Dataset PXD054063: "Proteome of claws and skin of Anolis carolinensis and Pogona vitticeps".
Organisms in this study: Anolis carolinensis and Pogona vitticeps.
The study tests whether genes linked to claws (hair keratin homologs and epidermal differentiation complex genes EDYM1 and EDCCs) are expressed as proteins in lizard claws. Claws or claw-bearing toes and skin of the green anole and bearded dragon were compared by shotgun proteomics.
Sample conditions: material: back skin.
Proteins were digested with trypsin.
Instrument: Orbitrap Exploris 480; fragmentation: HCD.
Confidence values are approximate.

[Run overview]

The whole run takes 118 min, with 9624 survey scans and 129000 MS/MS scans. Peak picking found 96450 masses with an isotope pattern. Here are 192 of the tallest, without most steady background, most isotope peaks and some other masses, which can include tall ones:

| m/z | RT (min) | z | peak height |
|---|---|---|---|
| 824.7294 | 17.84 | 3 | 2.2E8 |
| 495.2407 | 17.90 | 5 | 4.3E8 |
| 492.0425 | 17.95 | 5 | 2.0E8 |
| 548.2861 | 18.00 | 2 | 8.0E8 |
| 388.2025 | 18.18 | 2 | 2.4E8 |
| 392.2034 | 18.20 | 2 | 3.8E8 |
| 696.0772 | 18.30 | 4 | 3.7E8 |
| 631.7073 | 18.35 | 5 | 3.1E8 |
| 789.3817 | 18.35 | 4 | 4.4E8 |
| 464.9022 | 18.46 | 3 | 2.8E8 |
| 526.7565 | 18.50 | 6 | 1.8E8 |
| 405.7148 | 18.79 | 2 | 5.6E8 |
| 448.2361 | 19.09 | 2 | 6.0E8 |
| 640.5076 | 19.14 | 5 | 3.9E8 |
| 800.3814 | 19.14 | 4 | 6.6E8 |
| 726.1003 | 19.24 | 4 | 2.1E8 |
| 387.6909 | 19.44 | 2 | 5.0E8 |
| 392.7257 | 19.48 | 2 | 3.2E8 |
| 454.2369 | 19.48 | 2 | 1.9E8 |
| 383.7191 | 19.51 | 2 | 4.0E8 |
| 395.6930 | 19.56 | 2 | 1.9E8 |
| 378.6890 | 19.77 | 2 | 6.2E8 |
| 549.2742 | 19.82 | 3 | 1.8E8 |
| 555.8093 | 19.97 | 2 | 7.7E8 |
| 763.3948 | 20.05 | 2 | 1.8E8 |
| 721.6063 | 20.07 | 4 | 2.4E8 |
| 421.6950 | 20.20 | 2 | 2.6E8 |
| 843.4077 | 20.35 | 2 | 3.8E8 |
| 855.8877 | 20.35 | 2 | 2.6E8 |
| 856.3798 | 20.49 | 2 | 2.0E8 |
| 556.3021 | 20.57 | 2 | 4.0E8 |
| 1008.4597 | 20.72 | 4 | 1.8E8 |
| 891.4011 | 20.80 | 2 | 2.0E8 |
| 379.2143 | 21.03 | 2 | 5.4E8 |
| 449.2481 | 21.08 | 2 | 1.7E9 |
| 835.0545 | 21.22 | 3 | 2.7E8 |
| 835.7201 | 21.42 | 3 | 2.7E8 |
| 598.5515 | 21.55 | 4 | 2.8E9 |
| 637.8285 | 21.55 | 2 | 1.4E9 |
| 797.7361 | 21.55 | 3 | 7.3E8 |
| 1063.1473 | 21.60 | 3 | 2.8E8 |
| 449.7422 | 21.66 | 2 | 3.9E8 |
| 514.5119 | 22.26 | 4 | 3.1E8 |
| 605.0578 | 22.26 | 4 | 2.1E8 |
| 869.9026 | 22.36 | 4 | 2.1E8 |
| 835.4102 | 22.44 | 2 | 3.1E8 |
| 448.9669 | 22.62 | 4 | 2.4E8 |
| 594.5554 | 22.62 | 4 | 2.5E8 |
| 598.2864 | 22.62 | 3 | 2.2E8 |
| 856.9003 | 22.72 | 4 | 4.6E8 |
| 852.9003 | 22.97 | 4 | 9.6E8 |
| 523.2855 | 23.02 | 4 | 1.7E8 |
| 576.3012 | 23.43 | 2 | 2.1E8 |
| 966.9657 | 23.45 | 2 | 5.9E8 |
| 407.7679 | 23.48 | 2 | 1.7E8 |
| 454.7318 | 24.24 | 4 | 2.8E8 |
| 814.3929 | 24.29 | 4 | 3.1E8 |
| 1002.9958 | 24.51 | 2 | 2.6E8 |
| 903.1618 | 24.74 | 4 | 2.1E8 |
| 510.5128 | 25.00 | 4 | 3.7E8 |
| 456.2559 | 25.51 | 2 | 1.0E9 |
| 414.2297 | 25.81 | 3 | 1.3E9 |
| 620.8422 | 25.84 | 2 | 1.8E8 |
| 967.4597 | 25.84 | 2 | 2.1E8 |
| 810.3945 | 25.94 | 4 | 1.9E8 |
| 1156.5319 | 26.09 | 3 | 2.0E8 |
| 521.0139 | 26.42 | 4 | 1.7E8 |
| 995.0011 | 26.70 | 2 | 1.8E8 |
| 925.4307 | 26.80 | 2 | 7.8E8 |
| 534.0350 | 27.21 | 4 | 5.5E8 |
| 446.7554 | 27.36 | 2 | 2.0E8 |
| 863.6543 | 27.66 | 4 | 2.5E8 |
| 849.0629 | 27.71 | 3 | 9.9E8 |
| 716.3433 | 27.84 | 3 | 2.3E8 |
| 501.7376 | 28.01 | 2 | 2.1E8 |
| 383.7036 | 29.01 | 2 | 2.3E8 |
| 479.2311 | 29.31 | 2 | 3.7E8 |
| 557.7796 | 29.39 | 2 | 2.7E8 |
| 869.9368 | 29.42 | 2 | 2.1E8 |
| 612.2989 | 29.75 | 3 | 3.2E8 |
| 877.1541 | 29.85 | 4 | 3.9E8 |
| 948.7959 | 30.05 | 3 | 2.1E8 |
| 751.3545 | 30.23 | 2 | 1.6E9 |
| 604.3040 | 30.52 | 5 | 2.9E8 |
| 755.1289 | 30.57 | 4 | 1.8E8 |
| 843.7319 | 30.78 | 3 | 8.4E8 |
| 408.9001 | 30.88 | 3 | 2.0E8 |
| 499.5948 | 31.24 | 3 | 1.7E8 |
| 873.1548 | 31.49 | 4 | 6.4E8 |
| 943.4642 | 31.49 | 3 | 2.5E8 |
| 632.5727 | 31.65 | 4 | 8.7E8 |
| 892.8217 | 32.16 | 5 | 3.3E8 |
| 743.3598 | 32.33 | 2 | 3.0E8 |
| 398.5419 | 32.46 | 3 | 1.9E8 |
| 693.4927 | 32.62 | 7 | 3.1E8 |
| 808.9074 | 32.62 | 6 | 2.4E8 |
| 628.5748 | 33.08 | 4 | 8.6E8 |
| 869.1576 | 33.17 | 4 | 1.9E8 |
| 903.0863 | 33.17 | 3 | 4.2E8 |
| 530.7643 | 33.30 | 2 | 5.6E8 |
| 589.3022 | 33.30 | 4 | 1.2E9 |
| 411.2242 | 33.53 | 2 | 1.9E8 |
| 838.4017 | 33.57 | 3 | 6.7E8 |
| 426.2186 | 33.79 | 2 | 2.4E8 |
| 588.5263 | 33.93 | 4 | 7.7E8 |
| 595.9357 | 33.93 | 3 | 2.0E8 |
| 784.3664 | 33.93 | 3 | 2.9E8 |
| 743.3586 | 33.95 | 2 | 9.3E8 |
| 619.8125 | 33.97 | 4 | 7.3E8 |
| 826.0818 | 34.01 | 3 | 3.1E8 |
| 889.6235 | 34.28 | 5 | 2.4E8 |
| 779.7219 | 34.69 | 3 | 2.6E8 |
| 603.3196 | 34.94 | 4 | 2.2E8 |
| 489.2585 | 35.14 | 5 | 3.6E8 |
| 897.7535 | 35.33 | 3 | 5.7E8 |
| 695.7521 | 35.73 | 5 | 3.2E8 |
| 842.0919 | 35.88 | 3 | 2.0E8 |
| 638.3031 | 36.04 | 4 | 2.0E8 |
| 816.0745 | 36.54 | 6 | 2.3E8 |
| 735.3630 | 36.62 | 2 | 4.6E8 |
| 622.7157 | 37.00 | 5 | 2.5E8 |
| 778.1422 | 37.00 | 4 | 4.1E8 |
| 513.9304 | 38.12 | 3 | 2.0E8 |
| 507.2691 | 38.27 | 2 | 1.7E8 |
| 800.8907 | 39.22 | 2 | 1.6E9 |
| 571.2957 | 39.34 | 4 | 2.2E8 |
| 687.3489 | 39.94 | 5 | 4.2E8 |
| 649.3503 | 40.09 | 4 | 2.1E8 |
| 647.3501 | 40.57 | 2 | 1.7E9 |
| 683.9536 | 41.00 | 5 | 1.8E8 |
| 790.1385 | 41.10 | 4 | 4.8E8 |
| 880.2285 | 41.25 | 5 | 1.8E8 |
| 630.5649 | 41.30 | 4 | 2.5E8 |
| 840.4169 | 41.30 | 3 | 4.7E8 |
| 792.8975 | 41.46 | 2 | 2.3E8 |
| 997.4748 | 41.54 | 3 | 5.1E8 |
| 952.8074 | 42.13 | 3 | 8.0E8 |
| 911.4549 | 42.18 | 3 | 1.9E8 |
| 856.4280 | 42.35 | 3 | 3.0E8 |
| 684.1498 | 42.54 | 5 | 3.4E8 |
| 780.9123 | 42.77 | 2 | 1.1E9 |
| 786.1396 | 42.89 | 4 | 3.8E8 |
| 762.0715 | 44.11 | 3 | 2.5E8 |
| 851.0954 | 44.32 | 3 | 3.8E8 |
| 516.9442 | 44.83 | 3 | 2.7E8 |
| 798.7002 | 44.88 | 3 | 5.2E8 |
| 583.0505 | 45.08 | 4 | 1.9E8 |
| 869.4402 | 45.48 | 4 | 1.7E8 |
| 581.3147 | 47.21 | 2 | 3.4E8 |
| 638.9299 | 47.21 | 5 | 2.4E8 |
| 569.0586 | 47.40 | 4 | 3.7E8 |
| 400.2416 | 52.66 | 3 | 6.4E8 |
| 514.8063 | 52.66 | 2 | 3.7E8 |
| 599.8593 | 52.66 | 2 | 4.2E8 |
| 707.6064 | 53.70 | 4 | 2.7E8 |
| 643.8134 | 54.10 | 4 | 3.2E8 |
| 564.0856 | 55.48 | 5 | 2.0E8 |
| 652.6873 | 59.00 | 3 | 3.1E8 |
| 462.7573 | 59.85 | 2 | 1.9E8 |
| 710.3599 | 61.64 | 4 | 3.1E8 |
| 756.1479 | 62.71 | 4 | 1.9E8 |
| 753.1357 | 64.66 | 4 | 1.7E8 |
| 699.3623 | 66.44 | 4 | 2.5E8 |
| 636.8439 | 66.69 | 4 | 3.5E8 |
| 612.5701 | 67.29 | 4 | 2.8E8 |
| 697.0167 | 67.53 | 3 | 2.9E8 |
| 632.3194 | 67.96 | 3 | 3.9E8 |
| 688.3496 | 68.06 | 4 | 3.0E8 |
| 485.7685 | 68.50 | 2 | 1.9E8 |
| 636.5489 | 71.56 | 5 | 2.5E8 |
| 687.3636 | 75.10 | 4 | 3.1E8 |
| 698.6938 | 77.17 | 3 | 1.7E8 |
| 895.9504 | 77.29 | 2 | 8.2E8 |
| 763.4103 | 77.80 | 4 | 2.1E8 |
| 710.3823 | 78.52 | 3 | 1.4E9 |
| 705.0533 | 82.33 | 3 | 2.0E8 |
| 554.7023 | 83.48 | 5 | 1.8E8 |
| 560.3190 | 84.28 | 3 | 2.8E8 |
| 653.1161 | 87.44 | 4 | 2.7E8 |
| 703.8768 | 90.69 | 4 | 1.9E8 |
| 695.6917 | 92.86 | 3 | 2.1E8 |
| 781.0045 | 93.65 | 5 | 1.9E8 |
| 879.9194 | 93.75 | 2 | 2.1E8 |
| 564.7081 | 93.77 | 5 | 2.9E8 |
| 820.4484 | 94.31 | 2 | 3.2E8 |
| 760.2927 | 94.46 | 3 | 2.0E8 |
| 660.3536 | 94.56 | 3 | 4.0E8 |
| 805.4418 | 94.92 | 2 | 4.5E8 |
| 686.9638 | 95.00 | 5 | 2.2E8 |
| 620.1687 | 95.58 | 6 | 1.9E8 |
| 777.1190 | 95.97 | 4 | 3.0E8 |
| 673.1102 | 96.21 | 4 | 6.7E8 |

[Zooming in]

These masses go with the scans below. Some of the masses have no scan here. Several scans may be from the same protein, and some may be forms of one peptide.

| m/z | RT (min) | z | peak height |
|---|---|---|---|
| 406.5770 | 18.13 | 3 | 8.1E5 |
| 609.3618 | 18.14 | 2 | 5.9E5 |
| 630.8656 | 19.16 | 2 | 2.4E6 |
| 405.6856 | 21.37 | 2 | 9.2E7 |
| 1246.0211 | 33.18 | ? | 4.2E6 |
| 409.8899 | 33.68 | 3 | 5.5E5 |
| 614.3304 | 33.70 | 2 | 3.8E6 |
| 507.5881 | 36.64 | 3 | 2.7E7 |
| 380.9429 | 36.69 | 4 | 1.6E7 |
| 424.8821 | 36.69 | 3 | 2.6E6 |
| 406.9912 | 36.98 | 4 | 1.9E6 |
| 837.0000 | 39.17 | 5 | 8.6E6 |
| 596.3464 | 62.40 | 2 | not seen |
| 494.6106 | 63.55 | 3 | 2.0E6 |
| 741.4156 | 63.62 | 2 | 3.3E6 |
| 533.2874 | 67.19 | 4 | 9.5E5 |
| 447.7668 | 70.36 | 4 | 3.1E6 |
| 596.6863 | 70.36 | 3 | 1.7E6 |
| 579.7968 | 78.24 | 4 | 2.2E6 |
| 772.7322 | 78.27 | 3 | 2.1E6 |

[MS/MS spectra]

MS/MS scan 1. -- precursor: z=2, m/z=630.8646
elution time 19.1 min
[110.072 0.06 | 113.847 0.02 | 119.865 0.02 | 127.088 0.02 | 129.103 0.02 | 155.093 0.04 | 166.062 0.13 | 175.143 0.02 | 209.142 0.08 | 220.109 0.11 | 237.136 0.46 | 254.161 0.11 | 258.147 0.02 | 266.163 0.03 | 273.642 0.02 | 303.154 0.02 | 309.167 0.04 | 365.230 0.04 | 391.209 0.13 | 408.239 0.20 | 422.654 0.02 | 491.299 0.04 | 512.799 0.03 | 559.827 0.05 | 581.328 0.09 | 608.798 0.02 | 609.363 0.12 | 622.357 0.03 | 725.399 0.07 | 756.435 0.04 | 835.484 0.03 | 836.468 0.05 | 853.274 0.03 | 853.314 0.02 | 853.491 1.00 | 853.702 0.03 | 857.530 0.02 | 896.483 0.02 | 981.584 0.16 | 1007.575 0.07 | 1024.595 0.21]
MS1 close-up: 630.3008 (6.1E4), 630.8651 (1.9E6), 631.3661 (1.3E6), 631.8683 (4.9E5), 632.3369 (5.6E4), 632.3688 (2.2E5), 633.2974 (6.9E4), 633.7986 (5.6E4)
Candidates, best first:
1. VHK(carb)PPRVQEK (toss-up, 40%)
Protein: Alpha-actinin-3 (ACTN3, A0A6J0V847), if the peptide is right
Ions assigned:
  110.072 imm. H
  129.103 y1-H2O
  209.142 a2
  237.136 b2
  254.161 internal-PR
  258.147 y2-H2O
  309.167 internal-HK(carb)
  391.209 b3-NH3
  408.239 b3
  512.799 y8(2+)
  581.328 y9(2+)
  622.357 prec-NH3(2+)
  756.435 y6
  835.484 y7-H2O
  836.468 y7-NH3
  853.491 y7
  1007.575 y8-NH3
  1024.595 y8

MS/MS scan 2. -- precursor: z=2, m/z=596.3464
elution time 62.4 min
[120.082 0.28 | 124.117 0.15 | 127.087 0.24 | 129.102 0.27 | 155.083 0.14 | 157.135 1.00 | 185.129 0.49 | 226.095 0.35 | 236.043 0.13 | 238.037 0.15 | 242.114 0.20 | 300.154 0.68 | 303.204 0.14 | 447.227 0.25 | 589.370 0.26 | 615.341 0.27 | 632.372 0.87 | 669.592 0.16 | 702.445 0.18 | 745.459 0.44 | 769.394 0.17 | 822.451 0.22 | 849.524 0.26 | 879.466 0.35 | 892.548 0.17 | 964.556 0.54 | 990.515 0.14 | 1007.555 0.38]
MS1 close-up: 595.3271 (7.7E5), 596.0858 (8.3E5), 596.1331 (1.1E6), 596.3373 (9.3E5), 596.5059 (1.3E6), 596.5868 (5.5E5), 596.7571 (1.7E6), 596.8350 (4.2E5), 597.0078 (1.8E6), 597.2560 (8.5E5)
Candidates, best first:
1. ALDFIASK(carb)GVK (very likely, 90%)
Protein: Alpha-actinin-3 (ACTN3, A0A6J0V847)
Ions assigned:
  120.082 imm. F
  129.102 y1-H2O
  157.135 a2
  185.129 b2
  300.154 b3
  303.204 y3
  447.227 b4
  632.372 y6
  745.459 y7
  1007.555 y9

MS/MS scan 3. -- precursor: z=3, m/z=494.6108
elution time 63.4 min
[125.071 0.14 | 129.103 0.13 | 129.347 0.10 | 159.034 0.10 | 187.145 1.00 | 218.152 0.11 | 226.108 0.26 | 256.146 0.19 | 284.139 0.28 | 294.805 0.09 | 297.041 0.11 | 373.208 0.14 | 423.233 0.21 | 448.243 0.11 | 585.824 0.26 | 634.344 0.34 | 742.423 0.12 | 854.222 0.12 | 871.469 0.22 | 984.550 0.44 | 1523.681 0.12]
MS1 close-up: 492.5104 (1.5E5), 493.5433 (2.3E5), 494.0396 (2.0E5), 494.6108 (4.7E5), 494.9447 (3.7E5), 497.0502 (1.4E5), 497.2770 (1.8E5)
Candidates, best first:
1. TIPWLENRVPEK (near certain, 99%)
Protein: Alpha-actinin-3 (ACTN3, A0A6J0V847)
Ions assigned:
  129.103 y1-H2O
  187.145 a2
  256.146 internal-PW-CO
  284.139 internal-PW
  373.208 y3
  423.233 y10(3+)
  585.824 y9(2+)
  634.344 y10(2+)
  742.423 y6
  871.469 y7
  984.550 y8

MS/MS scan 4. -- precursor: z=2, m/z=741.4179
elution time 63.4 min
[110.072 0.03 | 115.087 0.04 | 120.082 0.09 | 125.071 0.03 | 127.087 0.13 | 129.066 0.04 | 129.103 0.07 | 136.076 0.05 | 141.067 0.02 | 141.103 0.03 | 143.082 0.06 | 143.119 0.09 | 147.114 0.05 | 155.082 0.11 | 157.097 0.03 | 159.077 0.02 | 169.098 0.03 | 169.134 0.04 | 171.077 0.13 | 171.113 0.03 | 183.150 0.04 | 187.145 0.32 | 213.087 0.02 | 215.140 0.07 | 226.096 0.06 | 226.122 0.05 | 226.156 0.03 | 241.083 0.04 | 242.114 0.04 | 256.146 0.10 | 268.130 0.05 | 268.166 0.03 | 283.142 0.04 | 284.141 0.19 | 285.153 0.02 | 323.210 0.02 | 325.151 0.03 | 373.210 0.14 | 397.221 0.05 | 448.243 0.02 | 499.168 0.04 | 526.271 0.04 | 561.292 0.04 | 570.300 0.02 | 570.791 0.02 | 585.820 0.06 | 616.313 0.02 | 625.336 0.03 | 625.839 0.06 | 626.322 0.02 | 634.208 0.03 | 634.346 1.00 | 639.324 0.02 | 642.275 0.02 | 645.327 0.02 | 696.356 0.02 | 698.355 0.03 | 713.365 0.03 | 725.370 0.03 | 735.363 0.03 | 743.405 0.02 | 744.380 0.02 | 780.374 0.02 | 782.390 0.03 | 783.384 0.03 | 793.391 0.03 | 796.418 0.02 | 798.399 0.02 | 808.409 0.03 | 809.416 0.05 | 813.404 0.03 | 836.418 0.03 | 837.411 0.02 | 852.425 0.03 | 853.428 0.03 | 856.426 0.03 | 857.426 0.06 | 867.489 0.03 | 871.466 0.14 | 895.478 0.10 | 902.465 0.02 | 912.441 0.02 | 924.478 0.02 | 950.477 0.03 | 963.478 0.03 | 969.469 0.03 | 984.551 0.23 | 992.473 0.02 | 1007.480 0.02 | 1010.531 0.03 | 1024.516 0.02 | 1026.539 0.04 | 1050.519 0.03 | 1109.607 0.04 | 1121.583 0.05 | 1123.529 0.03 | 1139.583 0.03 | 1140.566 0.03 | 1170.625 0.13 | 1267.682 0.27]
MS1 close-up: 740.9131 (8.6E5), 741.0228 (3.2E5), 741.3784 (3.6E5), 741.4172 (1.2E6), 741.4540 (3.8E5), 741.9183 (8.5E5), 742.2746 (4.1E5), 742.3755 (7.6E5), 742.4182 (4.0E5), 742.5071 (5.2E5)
Same neutral mass as scan 3, in a different charge state and at about the same time. The peaks in common include scan 3's y3, y7, y8, y9(2+) and y10(2+).
Candidates, best first:
1. TIPWLENRVPEK (very likely, 90%)
Protein: Alpha-actinin-3 (ACTN3, A0A6J0V847)
Ions assigned:
  129.103 y1-H2O
  147.114 y1
  187.145 a2
  215.140 b2
  256.146 internal-PW-CO
  284.141 internal-PW
  373.210 y3
  526.271 internal-PWLE
  585.820 y9(2+)
  625.336 y10-H2O(2+)
  634.346 y10(2+)
  796.418 internal-PWLENR
  837.411 b7-NH3
  871.466 y7
  984.551 y8
  1109.607 b9
  1170.625 y9
  1267.682 y10

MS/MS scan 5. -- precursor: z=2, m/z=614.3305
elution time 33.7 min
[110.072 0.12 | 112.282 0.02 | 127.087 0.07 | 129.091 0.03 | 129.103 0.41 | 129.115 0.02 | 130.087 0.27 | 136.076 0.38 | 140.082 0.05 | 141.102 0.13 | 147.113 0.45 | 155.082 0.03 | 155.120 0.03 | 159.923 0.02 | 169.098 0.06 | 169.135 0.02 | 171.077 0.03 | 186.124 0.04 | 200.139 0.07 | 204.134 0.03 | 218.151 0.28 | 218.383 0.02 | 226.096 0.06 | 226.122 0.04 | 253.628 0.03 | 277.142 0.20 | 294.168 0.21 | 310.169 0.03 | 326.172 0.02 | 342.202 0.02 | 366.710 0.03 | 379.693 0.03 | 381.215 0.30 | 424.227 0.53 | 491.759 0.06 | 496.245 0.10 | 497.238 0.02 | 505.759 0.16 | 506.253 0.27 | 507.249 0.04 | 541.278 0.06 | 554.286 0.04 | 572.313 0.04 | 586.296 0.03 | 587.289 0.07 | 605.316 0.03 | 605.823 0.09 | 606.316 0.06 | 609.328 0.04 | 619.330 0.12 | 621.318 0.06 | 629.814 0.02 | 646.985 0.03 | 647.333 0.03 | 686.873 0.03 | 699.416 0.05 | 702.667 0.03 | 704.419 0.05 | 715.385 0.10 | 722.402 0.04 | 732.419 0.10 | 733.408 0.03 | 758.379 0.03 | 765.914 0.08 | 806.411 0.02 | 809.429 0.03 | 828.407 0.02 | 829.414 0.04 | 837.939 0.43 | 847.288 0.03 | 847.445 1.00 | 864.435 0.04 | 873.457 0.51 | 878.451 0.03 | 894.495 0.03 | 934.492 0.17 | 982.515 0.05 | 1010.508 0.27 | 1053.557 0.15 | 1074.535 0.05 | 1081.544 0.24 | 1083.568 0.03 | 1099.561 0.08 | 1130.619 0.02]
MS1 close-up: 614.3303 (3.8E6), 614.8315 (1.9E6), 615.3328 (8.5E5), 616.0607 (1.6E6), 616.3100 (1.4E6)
Candidates, best first:
1. HRPDLIDYAK (near certain, 99%)
Protein: Alpha-actinin-3 (ACTN3, A0A6J0V847)
Ions assigned:
  110.072 imm. H
  129.103 y1-H2O
  129.115 imm. R
  130.087 y1-NH3
  136.076 imm. Y
  147.113 y1
  200.139 y2-H2O
  218.151 y2
  277.142 b2-NH3
  294.168 b2
  310.169 b5(2+)
  326.172 internal-PDL
  342.202 internal-DLI
  366.710 b6(2+)
  381.215 y3
  424.227 b7(2+)
  496.245 y4
  505.759 b8(2+)
  506.253 b4
  541.278 b9(2+)
  554.286 internal-PDLID
  605.823 prec-NH3(2+)
  609.328 y5
  619.330 b5
  704.419 a6
  715.385 b6-NH3
  732.419 b6
  847.445 b7
  934.492 y8
  982.515 a8
  1010.508 b8
  1053.557 a9
  1081.544 b9

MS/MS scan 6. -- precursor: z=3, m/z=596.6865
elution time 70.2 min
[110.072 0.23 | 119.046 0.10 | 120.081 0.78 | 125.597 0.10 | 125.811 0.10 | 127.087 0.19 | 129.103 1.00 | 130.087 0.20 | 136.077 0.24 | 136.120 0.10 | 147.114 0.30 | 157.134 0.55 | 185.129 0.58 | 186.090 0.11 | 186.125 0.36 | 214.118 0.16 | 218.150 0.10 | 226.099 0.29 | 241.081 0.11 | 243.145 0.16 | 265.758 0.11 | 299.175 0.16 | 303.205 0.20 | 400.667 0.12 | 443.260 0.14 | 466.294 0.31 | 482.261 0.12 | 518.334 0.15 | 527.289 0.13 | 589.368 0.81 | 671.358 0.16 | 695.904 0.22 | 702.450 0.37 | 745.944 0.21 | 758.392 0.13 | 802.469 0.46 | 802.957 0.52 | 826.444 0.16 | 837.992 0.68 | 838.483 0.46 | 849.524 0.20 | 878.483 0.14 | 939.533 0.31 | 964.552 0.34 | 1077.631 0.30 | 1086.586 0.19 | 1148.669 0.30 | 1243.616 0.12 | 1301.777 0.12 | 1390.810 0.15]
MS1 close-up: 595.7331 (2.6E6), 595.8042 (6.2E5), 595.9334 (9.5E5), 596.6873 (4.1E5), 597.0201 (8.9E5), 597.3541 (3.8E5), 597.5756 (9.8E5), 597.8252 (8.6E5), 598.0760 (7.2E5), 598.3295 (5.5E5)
Candidates, best first:
1. IANVNKALDFIASKGVK (near certain, 99%)
Protein: Alpha-actinin-3 (ACTN3, A0A6J0V847)
Ions assigned:
  120.081 imm. F
  129.103 y1-H2O
  130.087 y1-NH3
  147.114 y1
  157.134 a2
  185.129 b2
  186.090 internal-AN
  186.125 internal-KG
  214.118 internal-NV
  243.145 internal-NK
  299.175 b3
  303.205 y3
  518.334 y5
  589.368 y6
  695.904 y13(2+)
  702.450 y7
  802.469 y15(2+)
  837.992 y16(2+)
  849.524 y8
  939.533 b9
  964.552 y9
  1077.631 y10
  1086.586 b10
  1148.669 y11
  1390.810 y13

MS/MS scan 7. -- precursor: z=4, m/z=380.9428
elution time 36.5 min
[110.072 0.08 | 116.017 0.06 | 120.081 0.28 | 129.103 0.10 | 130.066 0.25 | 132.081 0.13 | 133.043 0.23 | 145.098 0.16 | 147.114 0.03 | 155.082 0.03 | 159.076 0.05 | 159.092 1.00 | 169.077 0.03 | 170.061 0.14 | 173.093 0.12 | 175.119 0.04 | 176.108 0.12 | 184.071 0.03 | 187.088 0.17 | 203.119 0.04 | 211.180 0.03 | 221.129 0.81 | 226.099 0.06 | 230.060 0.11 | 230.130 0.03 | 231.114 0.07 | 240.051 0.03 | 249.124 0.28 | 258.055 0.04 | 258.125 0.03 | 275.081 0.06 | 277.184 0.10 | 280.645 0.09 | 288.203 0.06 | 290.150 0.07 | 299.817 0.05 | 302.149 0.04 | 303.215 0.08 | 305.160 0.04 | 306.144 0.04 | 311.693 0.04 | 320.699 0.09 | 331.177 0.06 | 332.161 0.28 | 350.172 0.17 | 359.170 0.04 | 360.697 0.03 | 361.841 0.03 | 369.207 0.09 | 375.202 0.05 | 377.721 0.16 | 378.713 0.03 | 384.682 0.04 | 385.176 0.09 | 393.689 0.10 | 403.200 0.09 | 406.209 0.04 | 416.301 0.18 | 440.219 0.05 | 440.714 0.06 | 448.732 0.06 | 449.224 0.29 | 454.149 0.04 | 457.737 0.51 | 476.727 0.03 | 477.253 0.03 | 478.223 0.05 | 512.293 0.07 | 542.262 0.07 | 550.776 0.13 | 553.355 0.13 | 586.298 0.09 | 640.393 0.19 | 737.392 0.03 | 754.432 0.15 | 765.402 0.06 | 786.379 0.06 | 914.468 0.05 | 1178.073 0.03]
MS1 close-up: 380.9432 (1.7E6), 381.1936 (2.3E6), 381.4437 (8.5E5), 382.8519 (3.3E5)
Candidates, best first:
1. TFTAWC(cam)NSHLRK (near certain, 99%)
Protein: Alpha-actinin-3 (ACTN3, A0A6J0V847)
Ions assigned:
  110.072 imm. H
  120.081 imm. F
  129.103 y1-H2O
  133.043 imm. C(cam)
  145.098 internal-TA-CO
  147.114 y1
  155.082 internal-TA-H2O
  159.092 imm. W
  173.093 internal-TA
  221.129 a2
  230.130 internal-AW-CO
  231.114 b2-H2O
  249.124 b2
  258.125 internal-AW
  275.081 internal-C(cam)N
  277.184 y4(2+)
  303.215 y2
  311.693 y5-H2O(2+)
  320.699 y5(2+)
  332.161 b3-H2O
  350.172 b3
  359.170 internal-TAW
  369.207 y6-NH3(2+)
  377.721 y6(2+)
  403.200 b4-H2O
  416.301 y3
  448.732 y7-H2O(2+)
  449.224 y7-NH3(2+)
  457.737 y7(2+)
  542.262 y8-NH3(2+)
  550.776 y8(2+)
  553.355 y4
  586.298 y9(2+)
  640.393 y5
  754.432 y6
  914.468 y7

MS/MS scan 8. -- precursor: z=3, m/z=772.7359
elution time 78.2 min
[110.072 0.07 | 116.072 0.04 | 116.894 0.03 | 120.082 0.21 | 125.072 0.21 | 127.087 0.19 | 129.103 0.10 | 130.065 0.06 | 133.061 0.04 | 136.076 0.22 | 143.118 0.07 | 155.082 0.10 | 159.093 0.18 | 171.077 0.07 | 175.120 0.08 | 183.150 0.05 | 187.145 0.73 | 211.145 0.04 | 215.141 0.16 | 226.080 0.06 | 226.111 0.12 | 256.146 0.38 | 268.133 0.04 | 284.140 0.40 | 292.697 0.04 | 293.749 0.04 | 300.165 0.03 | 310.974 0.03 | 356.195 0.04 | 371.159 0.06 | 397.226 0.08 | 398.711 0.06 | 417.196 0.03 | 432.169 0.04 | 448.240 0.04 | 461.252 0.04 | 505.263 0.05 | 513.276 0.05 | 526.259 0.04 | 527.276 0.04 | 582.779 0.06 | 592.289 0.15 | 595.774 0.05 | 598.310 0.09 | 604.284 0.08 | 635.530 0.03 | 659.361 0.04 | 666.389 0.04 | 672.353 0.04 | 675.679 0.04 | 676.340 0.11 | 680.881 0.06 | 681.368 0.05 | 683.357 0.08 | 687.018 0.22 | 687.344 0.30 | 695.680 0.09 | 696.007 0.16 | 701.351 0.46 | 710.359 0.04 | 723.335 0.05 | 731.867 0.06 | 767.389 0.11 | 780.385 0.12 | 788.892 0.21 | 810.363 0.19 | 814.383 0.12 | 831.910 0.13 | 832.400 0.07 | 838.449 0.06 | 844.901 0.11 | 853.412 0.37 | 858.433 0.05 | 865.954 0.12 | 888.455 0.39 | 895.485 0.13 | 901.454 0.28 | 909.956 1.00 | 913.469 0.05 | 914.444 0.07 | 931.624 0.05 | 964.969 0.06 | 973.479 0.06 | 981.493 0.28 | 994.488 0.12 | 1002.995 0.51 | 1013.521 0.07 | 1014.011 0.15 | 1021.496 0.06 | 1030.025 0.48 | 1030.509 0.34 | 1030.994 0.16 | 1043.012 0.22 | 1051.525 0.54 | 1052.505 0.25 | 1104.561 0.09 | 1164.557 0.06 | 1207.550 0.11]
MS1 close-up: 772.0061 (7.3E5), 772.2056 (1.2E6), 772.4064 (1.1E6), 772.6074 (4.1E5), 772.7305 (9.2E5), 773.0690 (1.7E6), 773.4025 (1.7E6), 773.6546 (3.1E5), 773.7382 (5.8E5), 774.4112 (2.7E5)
Against scan 4, this peptide measures about 834.36 Da heavier. Shared peaks include that scan's b2. Shifted by that mass, divided by the ion's charge: scan 4's y3 to 1207.550 (y10 here), y9(2+) to 1002.995 (y16(2+) here), y10(2+) to 1051.525 (y17(2+) here).
Candidates, best first:
1. TIPWLENRVPEK(carb)SMSAMQR (toss-up, 50%)
Protein: Alpha-actinin-3 (ACTN3, A0A6J0V847), if the peptide is right
Ions assigned:
  159.093 imm. W
  175.120 y1
  187.145 a2
  215.141 b2
  397.226 internal-IPW
  417.196 y3-NH3
  505.263 y4
  592.289 y5
  595.774 y10-NH3(2+)
  604.284 y10(2+)
  659.361 b11-H2O(2+)
  701.351 y17(3+)
  723.335 y6
  731.867 y12(2+)
  780.385 y13-NH3(2+)
  788.892 y13(2+)
  810.363 y7
  844.901 y14-NH3(2+)
  853.412 y14(2+)
  909.956 y15(2+)
  994.488 y16-NH3(2+)
  1002.995 y16(2+)
  1043.012 y17-NH3(2+)
  1051.525 y17(2+)
  1207.550 y10

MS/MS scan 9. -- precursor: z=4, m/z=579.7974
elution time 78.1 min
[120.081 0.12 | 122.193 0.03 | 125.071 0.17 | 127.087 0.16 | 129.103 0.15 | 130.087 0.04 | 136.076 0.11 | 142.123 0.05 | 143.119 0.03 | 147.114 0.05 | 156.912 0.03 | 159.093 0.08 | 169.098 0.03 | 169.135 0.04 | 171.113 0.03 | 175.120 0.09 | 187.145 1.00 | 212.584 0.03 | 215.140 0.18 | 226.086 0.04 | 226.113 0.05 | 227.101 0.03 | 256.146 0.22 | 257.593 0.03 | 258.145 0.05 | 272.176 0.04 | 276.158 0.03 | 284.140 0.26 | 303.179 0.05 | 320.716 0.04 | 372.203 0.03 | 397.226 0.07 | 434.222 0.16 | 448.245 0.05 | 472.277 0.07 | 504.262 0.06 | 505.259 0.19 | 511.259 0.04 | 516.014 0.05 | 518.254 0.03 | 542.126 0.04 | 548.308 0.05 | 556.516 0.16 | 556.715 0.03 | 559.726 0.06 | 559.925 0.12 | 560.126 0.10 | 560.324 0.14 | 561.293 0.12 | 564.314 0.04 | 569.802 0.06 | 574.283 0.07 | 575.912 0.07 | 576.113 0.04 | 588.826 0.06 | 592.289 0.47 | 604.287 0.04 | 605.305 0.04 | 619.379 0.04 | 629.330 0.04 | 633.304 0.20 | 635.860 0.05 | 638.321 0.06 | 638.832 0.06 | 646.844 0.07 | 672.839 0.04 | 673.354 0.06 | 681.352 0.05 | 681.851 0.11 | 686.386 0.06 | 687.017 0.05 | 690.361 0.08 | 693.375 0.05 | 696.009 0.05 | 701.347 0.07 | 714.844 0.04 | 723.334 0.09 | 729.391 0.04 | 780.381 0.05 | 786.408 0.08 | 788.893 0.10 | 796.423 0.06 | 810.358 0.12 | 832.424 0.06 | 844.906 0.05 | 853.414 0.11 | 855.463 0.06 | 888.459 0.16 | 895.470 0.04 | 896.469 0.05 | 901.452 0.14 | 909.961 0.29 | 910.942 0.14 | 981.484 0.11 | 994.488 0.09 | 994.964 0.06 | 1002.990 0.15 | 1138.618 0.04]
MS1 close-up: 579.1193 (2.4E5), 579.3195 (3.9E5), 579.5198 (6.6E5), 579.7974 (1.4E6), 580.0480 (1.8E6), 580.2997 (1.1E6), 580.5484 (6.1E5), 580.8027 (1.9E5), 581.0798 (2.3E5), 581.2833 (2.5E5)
Candidates, best first:
1. TIPWLENRVPEK(carb)SMSAMQR (very likely, 85%)
Protein: Alpha-actinin-3 (ACTN3, A0A6J0V847)
Ions assigned:
  159.093 imm. W
  175.120 y1
  187.145 a2
  215.140 b2
  303.179 y2
  397.226 internal-IPW
  434.222 y3
  505.259 y4
  574.283 y5-H2O
  592.289 y5
  604.287 y10(2+)
  701.347 y17(3+)
  723.334 y6
  780.381 y13-NH3(2+)
  788.893 y13(2+)
  810.358 y7
  844.906 y14-NH3(2+)
  853.414 y14(2+)
  901.452 y15-NH3(2+)
  909.961 y15(2+)
  981.484 y8
  994.488 y16-NH3(2+)
  1002.990 y16(2+)

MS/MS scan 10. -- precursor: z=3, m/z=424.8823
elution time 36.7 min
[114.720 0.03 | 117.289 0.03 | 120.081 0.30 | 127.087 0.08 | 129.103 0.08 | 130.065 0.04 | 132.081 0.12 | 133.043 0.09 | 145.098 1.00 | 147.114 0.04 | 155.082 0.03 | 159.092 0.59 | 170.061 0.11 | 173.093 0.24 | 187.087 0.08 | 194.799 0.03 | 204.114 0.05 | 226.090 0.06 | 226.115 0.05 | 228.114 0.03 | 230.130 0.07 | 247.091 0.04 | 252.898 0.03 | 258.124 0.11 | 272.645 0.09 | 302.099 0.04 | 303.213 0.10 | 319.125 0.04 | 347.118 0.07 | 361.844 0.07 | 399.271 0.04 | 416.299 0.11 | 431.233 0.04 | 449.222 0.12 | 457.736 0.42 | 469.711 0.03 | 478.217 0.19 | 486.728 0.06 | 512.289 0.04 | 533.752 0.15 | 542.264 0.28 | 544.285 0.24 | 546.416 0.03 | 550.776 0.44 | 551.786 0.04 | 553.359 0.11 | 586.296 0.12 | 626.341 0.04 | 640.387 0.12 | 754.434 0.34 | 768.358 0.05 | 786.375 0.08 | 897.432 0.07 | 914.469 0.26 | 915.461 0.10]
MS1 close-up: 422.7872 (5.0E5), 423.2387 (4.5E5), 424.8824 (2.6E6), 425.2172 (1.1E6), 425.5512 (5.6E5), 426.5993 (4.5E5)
Against scan 7, this peptide measures about 248.12 Da lighter. The two peak together, so the shorter may have broken off the longer in the ion source. Shared peaks include scan 7's y3, y4, y5, y6, y7, y7(2+), y8(2+) and y9(2+).
Candidates, best first:
1. TAWC(cam)NSHLRK (near certain, 99%)
Protein: Alpha-actinin-3 (ACTN3, A0A6J0V847)
Ions assigned:
  129.103 y1-H2O
  133.043 imm. C(cam)
  145.098 a2
  147.114 y1
  155.082 b2-H2O
  159.092 imm. W
  173.093 b2
  230.130 internal-AW-CO
  258.124 internal-AW
  303.213 y2
  319.125 internal-WC(cam)-CO
  347.118 internal-WC(cam)
  399.271 y3-NH3
  416.299 y3
  449.222 y7-NH3(2+)
  457.736 y7(2+)
  542.264 y8-NH3(2+)
  550.776 y8(2+)
  553.359 y4
  586.296 y9(2+)
  640.387 y5
  754.434 y6
  897.432 y7-NH3
  914.469 y7

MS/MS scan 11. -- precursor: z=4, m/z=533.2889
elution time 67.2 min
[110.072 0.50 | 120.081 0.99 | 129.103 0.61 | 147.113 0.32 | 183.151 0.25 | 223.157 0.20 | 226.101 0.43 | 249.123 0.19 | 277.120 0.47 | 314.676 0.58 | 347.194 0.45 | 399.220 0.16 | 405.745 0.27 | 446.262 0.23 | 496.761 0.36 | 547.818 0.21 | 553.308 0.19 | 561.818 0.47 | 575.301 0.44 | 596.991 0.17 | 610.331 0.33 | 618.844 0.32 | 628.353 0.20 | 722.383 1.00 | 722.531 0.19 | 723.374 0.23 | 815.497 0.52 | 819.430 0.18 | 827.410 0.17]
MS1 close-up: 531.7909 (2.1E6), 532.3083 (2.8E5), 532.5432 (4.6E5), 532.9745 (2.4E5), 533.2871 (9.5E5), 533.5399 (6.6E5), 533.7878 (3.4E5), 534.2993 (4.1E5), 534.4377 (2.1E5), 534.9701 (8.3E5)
Candidates, best first:
1. LRKDDPIGNLNTAFEVAEK (very likely, 90%)
Protein: Alpha-actinin-3 (ACTN3, A0A6J0V847)
Ions assigned:
  120.081 imm. F
  129.103 y1-H2O
  147.113 y1
  249.123 internal-FE-CO
  277.120 internal-FE
  314.676 b5(2+)
  347.194 y3
  446.262 y4
  496.761 b9-NH3(2+)
  553.308 b10-NH3(2+)
  561.818 b10(2+)
  575.301 y5
  610.331 b5-H2O
  618.844 b11(2+)
  628.353 b5
  722.383 y6

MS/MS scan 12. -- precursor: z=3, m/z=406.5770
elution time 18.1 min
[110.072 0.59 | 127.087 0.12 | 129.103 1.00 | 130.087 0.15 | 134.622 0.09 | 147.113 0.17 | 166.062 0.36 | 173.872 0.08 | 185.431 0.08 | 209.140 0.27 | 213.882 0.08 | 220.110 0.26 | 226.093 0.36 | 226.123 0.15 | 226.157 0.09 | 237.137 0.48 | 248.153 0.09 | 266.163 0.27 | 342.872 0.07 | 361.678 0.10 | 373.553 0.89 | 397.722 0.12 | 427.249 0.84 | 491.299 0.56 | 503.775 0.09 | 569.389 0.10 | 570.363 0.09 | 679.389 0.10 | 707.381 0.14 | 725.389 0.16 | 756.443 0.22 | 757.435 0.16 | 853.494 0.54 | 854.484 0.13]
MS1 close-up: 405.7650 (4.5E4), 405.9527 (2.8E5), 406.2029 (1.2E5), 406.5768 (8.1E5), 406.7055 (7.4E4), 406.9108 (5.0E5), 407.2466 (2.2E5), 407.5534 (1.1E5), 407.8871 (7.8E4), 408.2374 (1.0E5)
Candidates, best first:
1. VHKPPRVQEK (very likely, 90%)
Protein: Alpha-actinin-3 (ACTN3, A0A6J0V847)
Ions assigned:
  110.072 imm. H
  129.103 y1-H2O
  130.087 y1-NH3
  147.113 y1
  209.140 a2
  226.157 internal-KP
  237.137 b2
  266.163 internal-HK
  373.553 y9(3+)
  427.249 y7(2+)
  491.299 y8(2+)
  756.443 y6
  853.494 y7

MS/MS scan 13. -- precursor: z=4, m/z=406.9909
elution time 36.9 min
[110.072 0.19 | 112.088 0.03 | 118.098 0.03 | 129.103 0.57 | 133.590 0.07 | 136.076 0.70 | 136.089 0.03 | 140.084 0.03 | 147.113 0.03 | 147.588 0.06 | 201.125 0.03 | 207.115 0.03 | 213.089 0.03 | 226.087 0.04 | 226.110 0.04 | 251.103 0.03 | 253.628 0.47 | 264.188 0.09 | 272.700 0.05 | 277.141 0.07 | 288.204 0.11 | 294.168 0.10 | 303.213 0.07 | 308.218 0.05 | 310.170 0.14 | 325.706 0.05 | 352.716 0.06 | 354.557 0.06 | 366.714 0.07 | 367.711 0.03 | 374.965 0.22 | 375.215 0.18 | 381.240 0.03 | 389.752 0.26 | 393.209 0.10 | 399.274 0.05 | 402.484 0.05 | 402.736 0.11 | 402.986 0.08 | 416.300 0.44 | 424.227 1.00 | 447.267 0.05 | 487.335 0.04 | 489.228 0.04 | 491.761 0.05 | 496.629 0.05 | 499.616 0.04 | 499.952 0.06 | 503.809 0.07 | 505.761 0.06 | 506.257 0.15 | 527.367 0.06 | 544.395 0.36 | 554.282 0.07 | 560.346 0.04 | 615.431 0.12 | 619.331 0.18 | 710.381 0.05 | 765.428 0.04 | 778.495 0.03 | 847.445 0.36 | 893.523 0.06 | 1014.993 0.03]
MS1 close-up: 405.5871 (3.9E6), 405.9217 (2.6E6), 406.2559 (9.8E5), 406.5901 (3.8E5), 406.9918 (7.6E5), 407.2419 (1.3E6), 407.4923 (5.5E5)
Compared with scan 5, this peptide measures about 397.29 Da heavier. Recurring here: that scan's b2, b5, b5(2+), b6(2+), b7, b7(2+), b8(2+) and y1. Shifted by that mass: scan 5's y2 to 615.431 (y5 here), y3 to 778.495 (y6 here), y4 to 893.523 (y7 here).
Candidates, best first:
1. HRPDLIDYAKLRK (near certain, 99%)
Protein: Alpha-actinin-3 (ACTN3, A0A6J0V847)
Ions assigned:
  110.072 imm. H
  112.088 imm. R-NH3
  129.103 y1-H2O
  136.076 imm. Y
  147.113 y1
  147.588 b2(2+)
  207.115 b5(3+)
  213.089 internal-PD
  253.628 b4(2+)
  264.188 y4-NH3(2+)
  272.700 y4(2+)
  277.141 b2-NH3
  294.168 b2
  303.213 y2
  308.218 y5(2+)
  310.170 b5(2+)
  366.714 b6(2+)
  381.240 y6-NH3(2+)
  389.752 y6(2+)
  399.274 y3-NH3
  402.484 prec-H2O(4+)
  402.736 prec-NH3(4+)
  402.986 prec-NH3(4+)+i
  416.300 y3
  424.227 b7(2+)
  447.267 y7(2+)
  489.228 b4-NH3
  496.629 y12(3+)
  503.809 y8(2+)
  505.761 b8(2+)
  527.367 y4-NH3
  544.395 y4
  554.282 internal-PDLID
  560.346 y9(2+)
  615.431 y5
  619.331 b5
  778.495 y6
  847.445 b7
  893.523 y7

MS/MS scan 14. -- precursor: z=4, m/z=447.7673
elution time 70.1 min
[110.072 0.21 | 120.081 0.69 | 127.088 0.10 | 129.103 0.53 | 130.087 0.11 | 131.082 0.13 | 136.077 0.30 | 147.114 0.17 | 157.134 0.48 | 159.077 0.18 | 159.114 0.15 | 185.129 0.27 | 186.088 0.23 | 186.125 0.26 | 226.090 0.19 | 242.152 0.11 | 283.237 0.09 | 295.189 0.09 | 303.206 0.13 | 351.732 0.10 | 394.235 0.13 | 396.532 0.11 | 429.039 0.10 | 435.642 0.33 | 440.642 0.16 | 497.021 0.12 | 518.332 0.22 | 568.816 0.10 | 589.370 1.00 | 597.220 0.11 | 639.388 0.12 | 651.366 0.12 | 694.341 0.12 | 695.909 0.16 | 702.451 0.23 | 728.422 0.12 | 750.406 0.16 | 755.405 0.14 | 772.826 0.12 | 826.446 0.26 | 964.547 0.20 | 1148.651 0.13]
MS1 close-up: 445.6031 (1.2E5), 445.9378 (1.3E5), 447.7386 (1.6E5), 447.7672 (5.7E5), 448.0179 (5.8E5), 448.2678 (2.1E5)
The same neutral mass as scan 6, at another charge and at about the same time. Shared peaks include scan 6's b2, y1, y3, y5, y6, y7, y9 and y13(2+).
Candidates, best first:
1. IANVNKALDFIASKGVK (near certain, 99%)
Protein: Alpha-actinin-3 (ACTN3, A0A6J0V847)
Ions assigned:
  120.081 imm. F
  129.103 y1-H2O
  130.087 y1-NH3
  131.082 internal-AS-CO
  147.114 y1
  157.134 a2
  159.077 internal-AS
  185.129 b2
  186.088 internal-AN
  186.125 internal-KG
  295.189 y6(2+)
  303.206 y3
  351.732 y7(2+)
  518.332 y5
  589.370 y6
  695.909 y13(2+)
  702.451 y7
  964.547 y9

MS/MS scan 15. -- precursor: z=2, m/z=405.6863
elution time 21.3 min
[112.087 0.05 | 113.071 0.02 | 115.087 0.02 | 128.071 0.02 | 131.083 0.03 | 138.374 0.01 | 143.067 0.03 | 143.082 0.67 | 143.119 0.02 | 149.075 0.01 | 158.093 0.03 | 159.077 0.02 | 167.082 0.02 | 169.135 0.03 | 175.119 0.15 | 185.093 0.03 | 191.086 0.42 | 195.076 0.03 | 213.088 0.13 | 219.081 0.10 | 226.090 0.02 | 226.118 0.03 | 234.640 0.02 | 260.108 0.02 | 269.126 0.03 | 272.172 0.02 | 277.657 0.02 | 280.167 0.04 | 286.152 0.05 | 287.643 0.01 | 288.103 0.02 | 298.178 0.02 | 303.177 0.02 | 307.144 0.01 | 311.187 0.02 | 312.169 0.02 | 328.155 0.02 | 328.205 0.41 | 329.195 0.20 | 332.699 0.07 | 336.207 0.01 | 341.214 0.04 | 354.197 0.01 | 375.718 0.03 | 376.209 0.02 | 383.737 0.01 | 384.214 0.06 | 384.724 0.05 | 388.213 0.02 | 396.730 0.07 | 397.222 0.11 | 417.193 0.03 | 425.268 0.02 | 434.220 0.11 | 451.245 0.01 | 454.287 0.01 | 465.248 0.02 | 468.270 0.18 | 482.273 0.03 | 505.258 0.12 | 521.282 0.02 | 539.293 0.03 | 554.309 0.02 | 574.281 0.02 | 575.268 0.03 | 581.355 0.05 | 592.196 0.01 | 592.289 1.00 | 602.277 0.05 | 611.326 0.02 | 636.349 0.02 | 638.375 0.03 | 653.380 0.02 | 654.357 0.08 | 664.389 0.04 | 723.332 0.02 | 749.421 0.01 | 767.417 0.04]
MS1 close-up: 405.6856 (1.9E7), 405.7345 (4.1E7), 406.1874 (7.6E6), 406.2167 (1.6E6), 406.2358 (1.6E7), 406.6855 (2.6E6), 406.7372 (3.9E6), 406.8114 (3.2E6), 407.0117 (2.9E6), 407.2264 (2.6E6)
Relative to scan 9, the neutral mass is about 1505.80 Da lighter. Recurring here: that scan's y1, y2, y3, y4, y5 and y6.
Candidates, best first:
1. SMSAMQR (near certain, 99%)
Protein: Alpha-actinin-3 (ACTN3, A0A6J0V847)
Ions assigned:
  112.087 imm. R-NH3
  158.093 y1-NH3
  175.119 y1
  191.086 a2
  219.081 b2
  286.152 y2-NH3
  287.643 y5-H2O(2+)
  288.103 b3-H2O
  303.177 y2
  417.193 y3-NH3
  434.220 y3
  505.258 y4
  574.281 y5-H2O
  575.268 y5-NH3
  592.289 y5
  723.332 y6

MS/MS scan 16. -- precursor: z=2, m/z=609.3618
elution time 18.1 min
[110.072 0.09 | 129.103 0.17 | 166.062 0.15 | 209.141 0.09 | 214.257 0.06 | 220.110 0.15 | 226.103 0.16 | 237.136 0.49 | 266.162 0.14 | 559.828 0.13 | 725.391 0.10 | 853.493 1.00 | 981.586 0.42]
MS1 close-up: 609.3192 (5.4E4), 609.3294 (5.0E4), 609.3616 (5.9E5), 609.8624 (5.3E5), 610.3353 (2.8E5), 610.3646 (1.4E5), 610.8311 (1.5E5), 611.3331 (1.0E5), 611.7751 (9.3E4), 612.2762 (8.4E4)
Candidates, best first:
1. VHKPPRVQEK (very likely, 90%)
Protein: Alpha-actinin-3 (ACTN3, A0A6J0V847)
Ions assigned:
  110.072 imm. H
  129.103 y1-H2O
  209.141 a2
  237.136 b2
  266.162 internal-HK
  559.828 y9(2+)
  853.493 y7
  981.586 y8

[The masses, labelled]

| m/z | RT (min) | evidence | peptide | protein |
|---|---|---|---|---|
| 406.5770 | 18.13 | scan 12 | VHKPPRVQEK | ACTN3 |
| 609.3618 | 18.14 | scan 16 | VHKPPRVQEK | ACTN3 |
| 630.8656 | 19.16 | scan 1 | VHK(carb)PPRVQEK (only a guess) | ACTN3, if the peptide is right |
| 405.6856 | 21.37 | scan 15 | SMSAMQR | ACTN3 |
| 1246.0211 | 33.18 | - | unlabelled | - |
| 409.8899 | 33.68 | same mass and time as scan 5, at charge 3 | HRPDLIDYAK | ACTN3 |
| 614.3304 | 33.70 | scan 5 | HRPDLIDYAK | ACTN3 |
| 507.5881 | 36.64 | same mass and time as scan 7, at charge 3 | TFTAWC(cam)NSHLRK | ACTN3 |
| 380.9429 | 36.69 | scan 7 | TFTAWC(cam)NSHLRK | ACTN3 |
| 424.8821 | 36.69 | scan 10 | TAWC(cam)NSHLRK | ACTN3 |
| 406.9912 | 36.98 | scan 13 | HRPDLIDYAKLRK | ACTN3 |
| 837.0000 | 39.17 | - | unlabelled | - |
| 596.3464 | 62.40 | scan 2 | ALDFIASK(carb)GVK | ACTN3 |
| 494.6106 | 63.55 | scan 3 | TIPWLENRVPEK | ACTN3 |
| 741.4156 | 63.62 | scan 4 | TIPWLENRVPEK | ACTN3 |
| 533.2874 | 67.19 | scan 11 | LRKDDPIGNLNTAFEVAEK | ACTN3 |
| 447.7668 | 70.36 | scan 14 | IANVNKALDFIASKGVK | ACTN3 |
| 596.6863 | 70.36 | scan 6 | IANVNKALDFIASKGVK | ACTN3 |
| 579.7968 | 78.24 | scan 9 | TIPWLENRVPEK(carb)SMSAMQR | ACTN3 |
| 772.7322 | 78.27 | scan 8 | TIPWLENRVPEK(carb)SMSAMQR (uncertain) | ACTN3, if the peptide is right |

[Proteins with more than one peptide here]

- Scans 2, 3, 4, 5, 6, 7, 9, 10, 11, 12, 13, 14, 15 and 16: 11 peptides of Alpha-actinin-3 (ACTN3, A0A6J0V847). These scans cover residues 45-56, 99-115, 195-223, 302-320 and 331-340 of its 896 residues. Scans 1 and 8 may belong here too.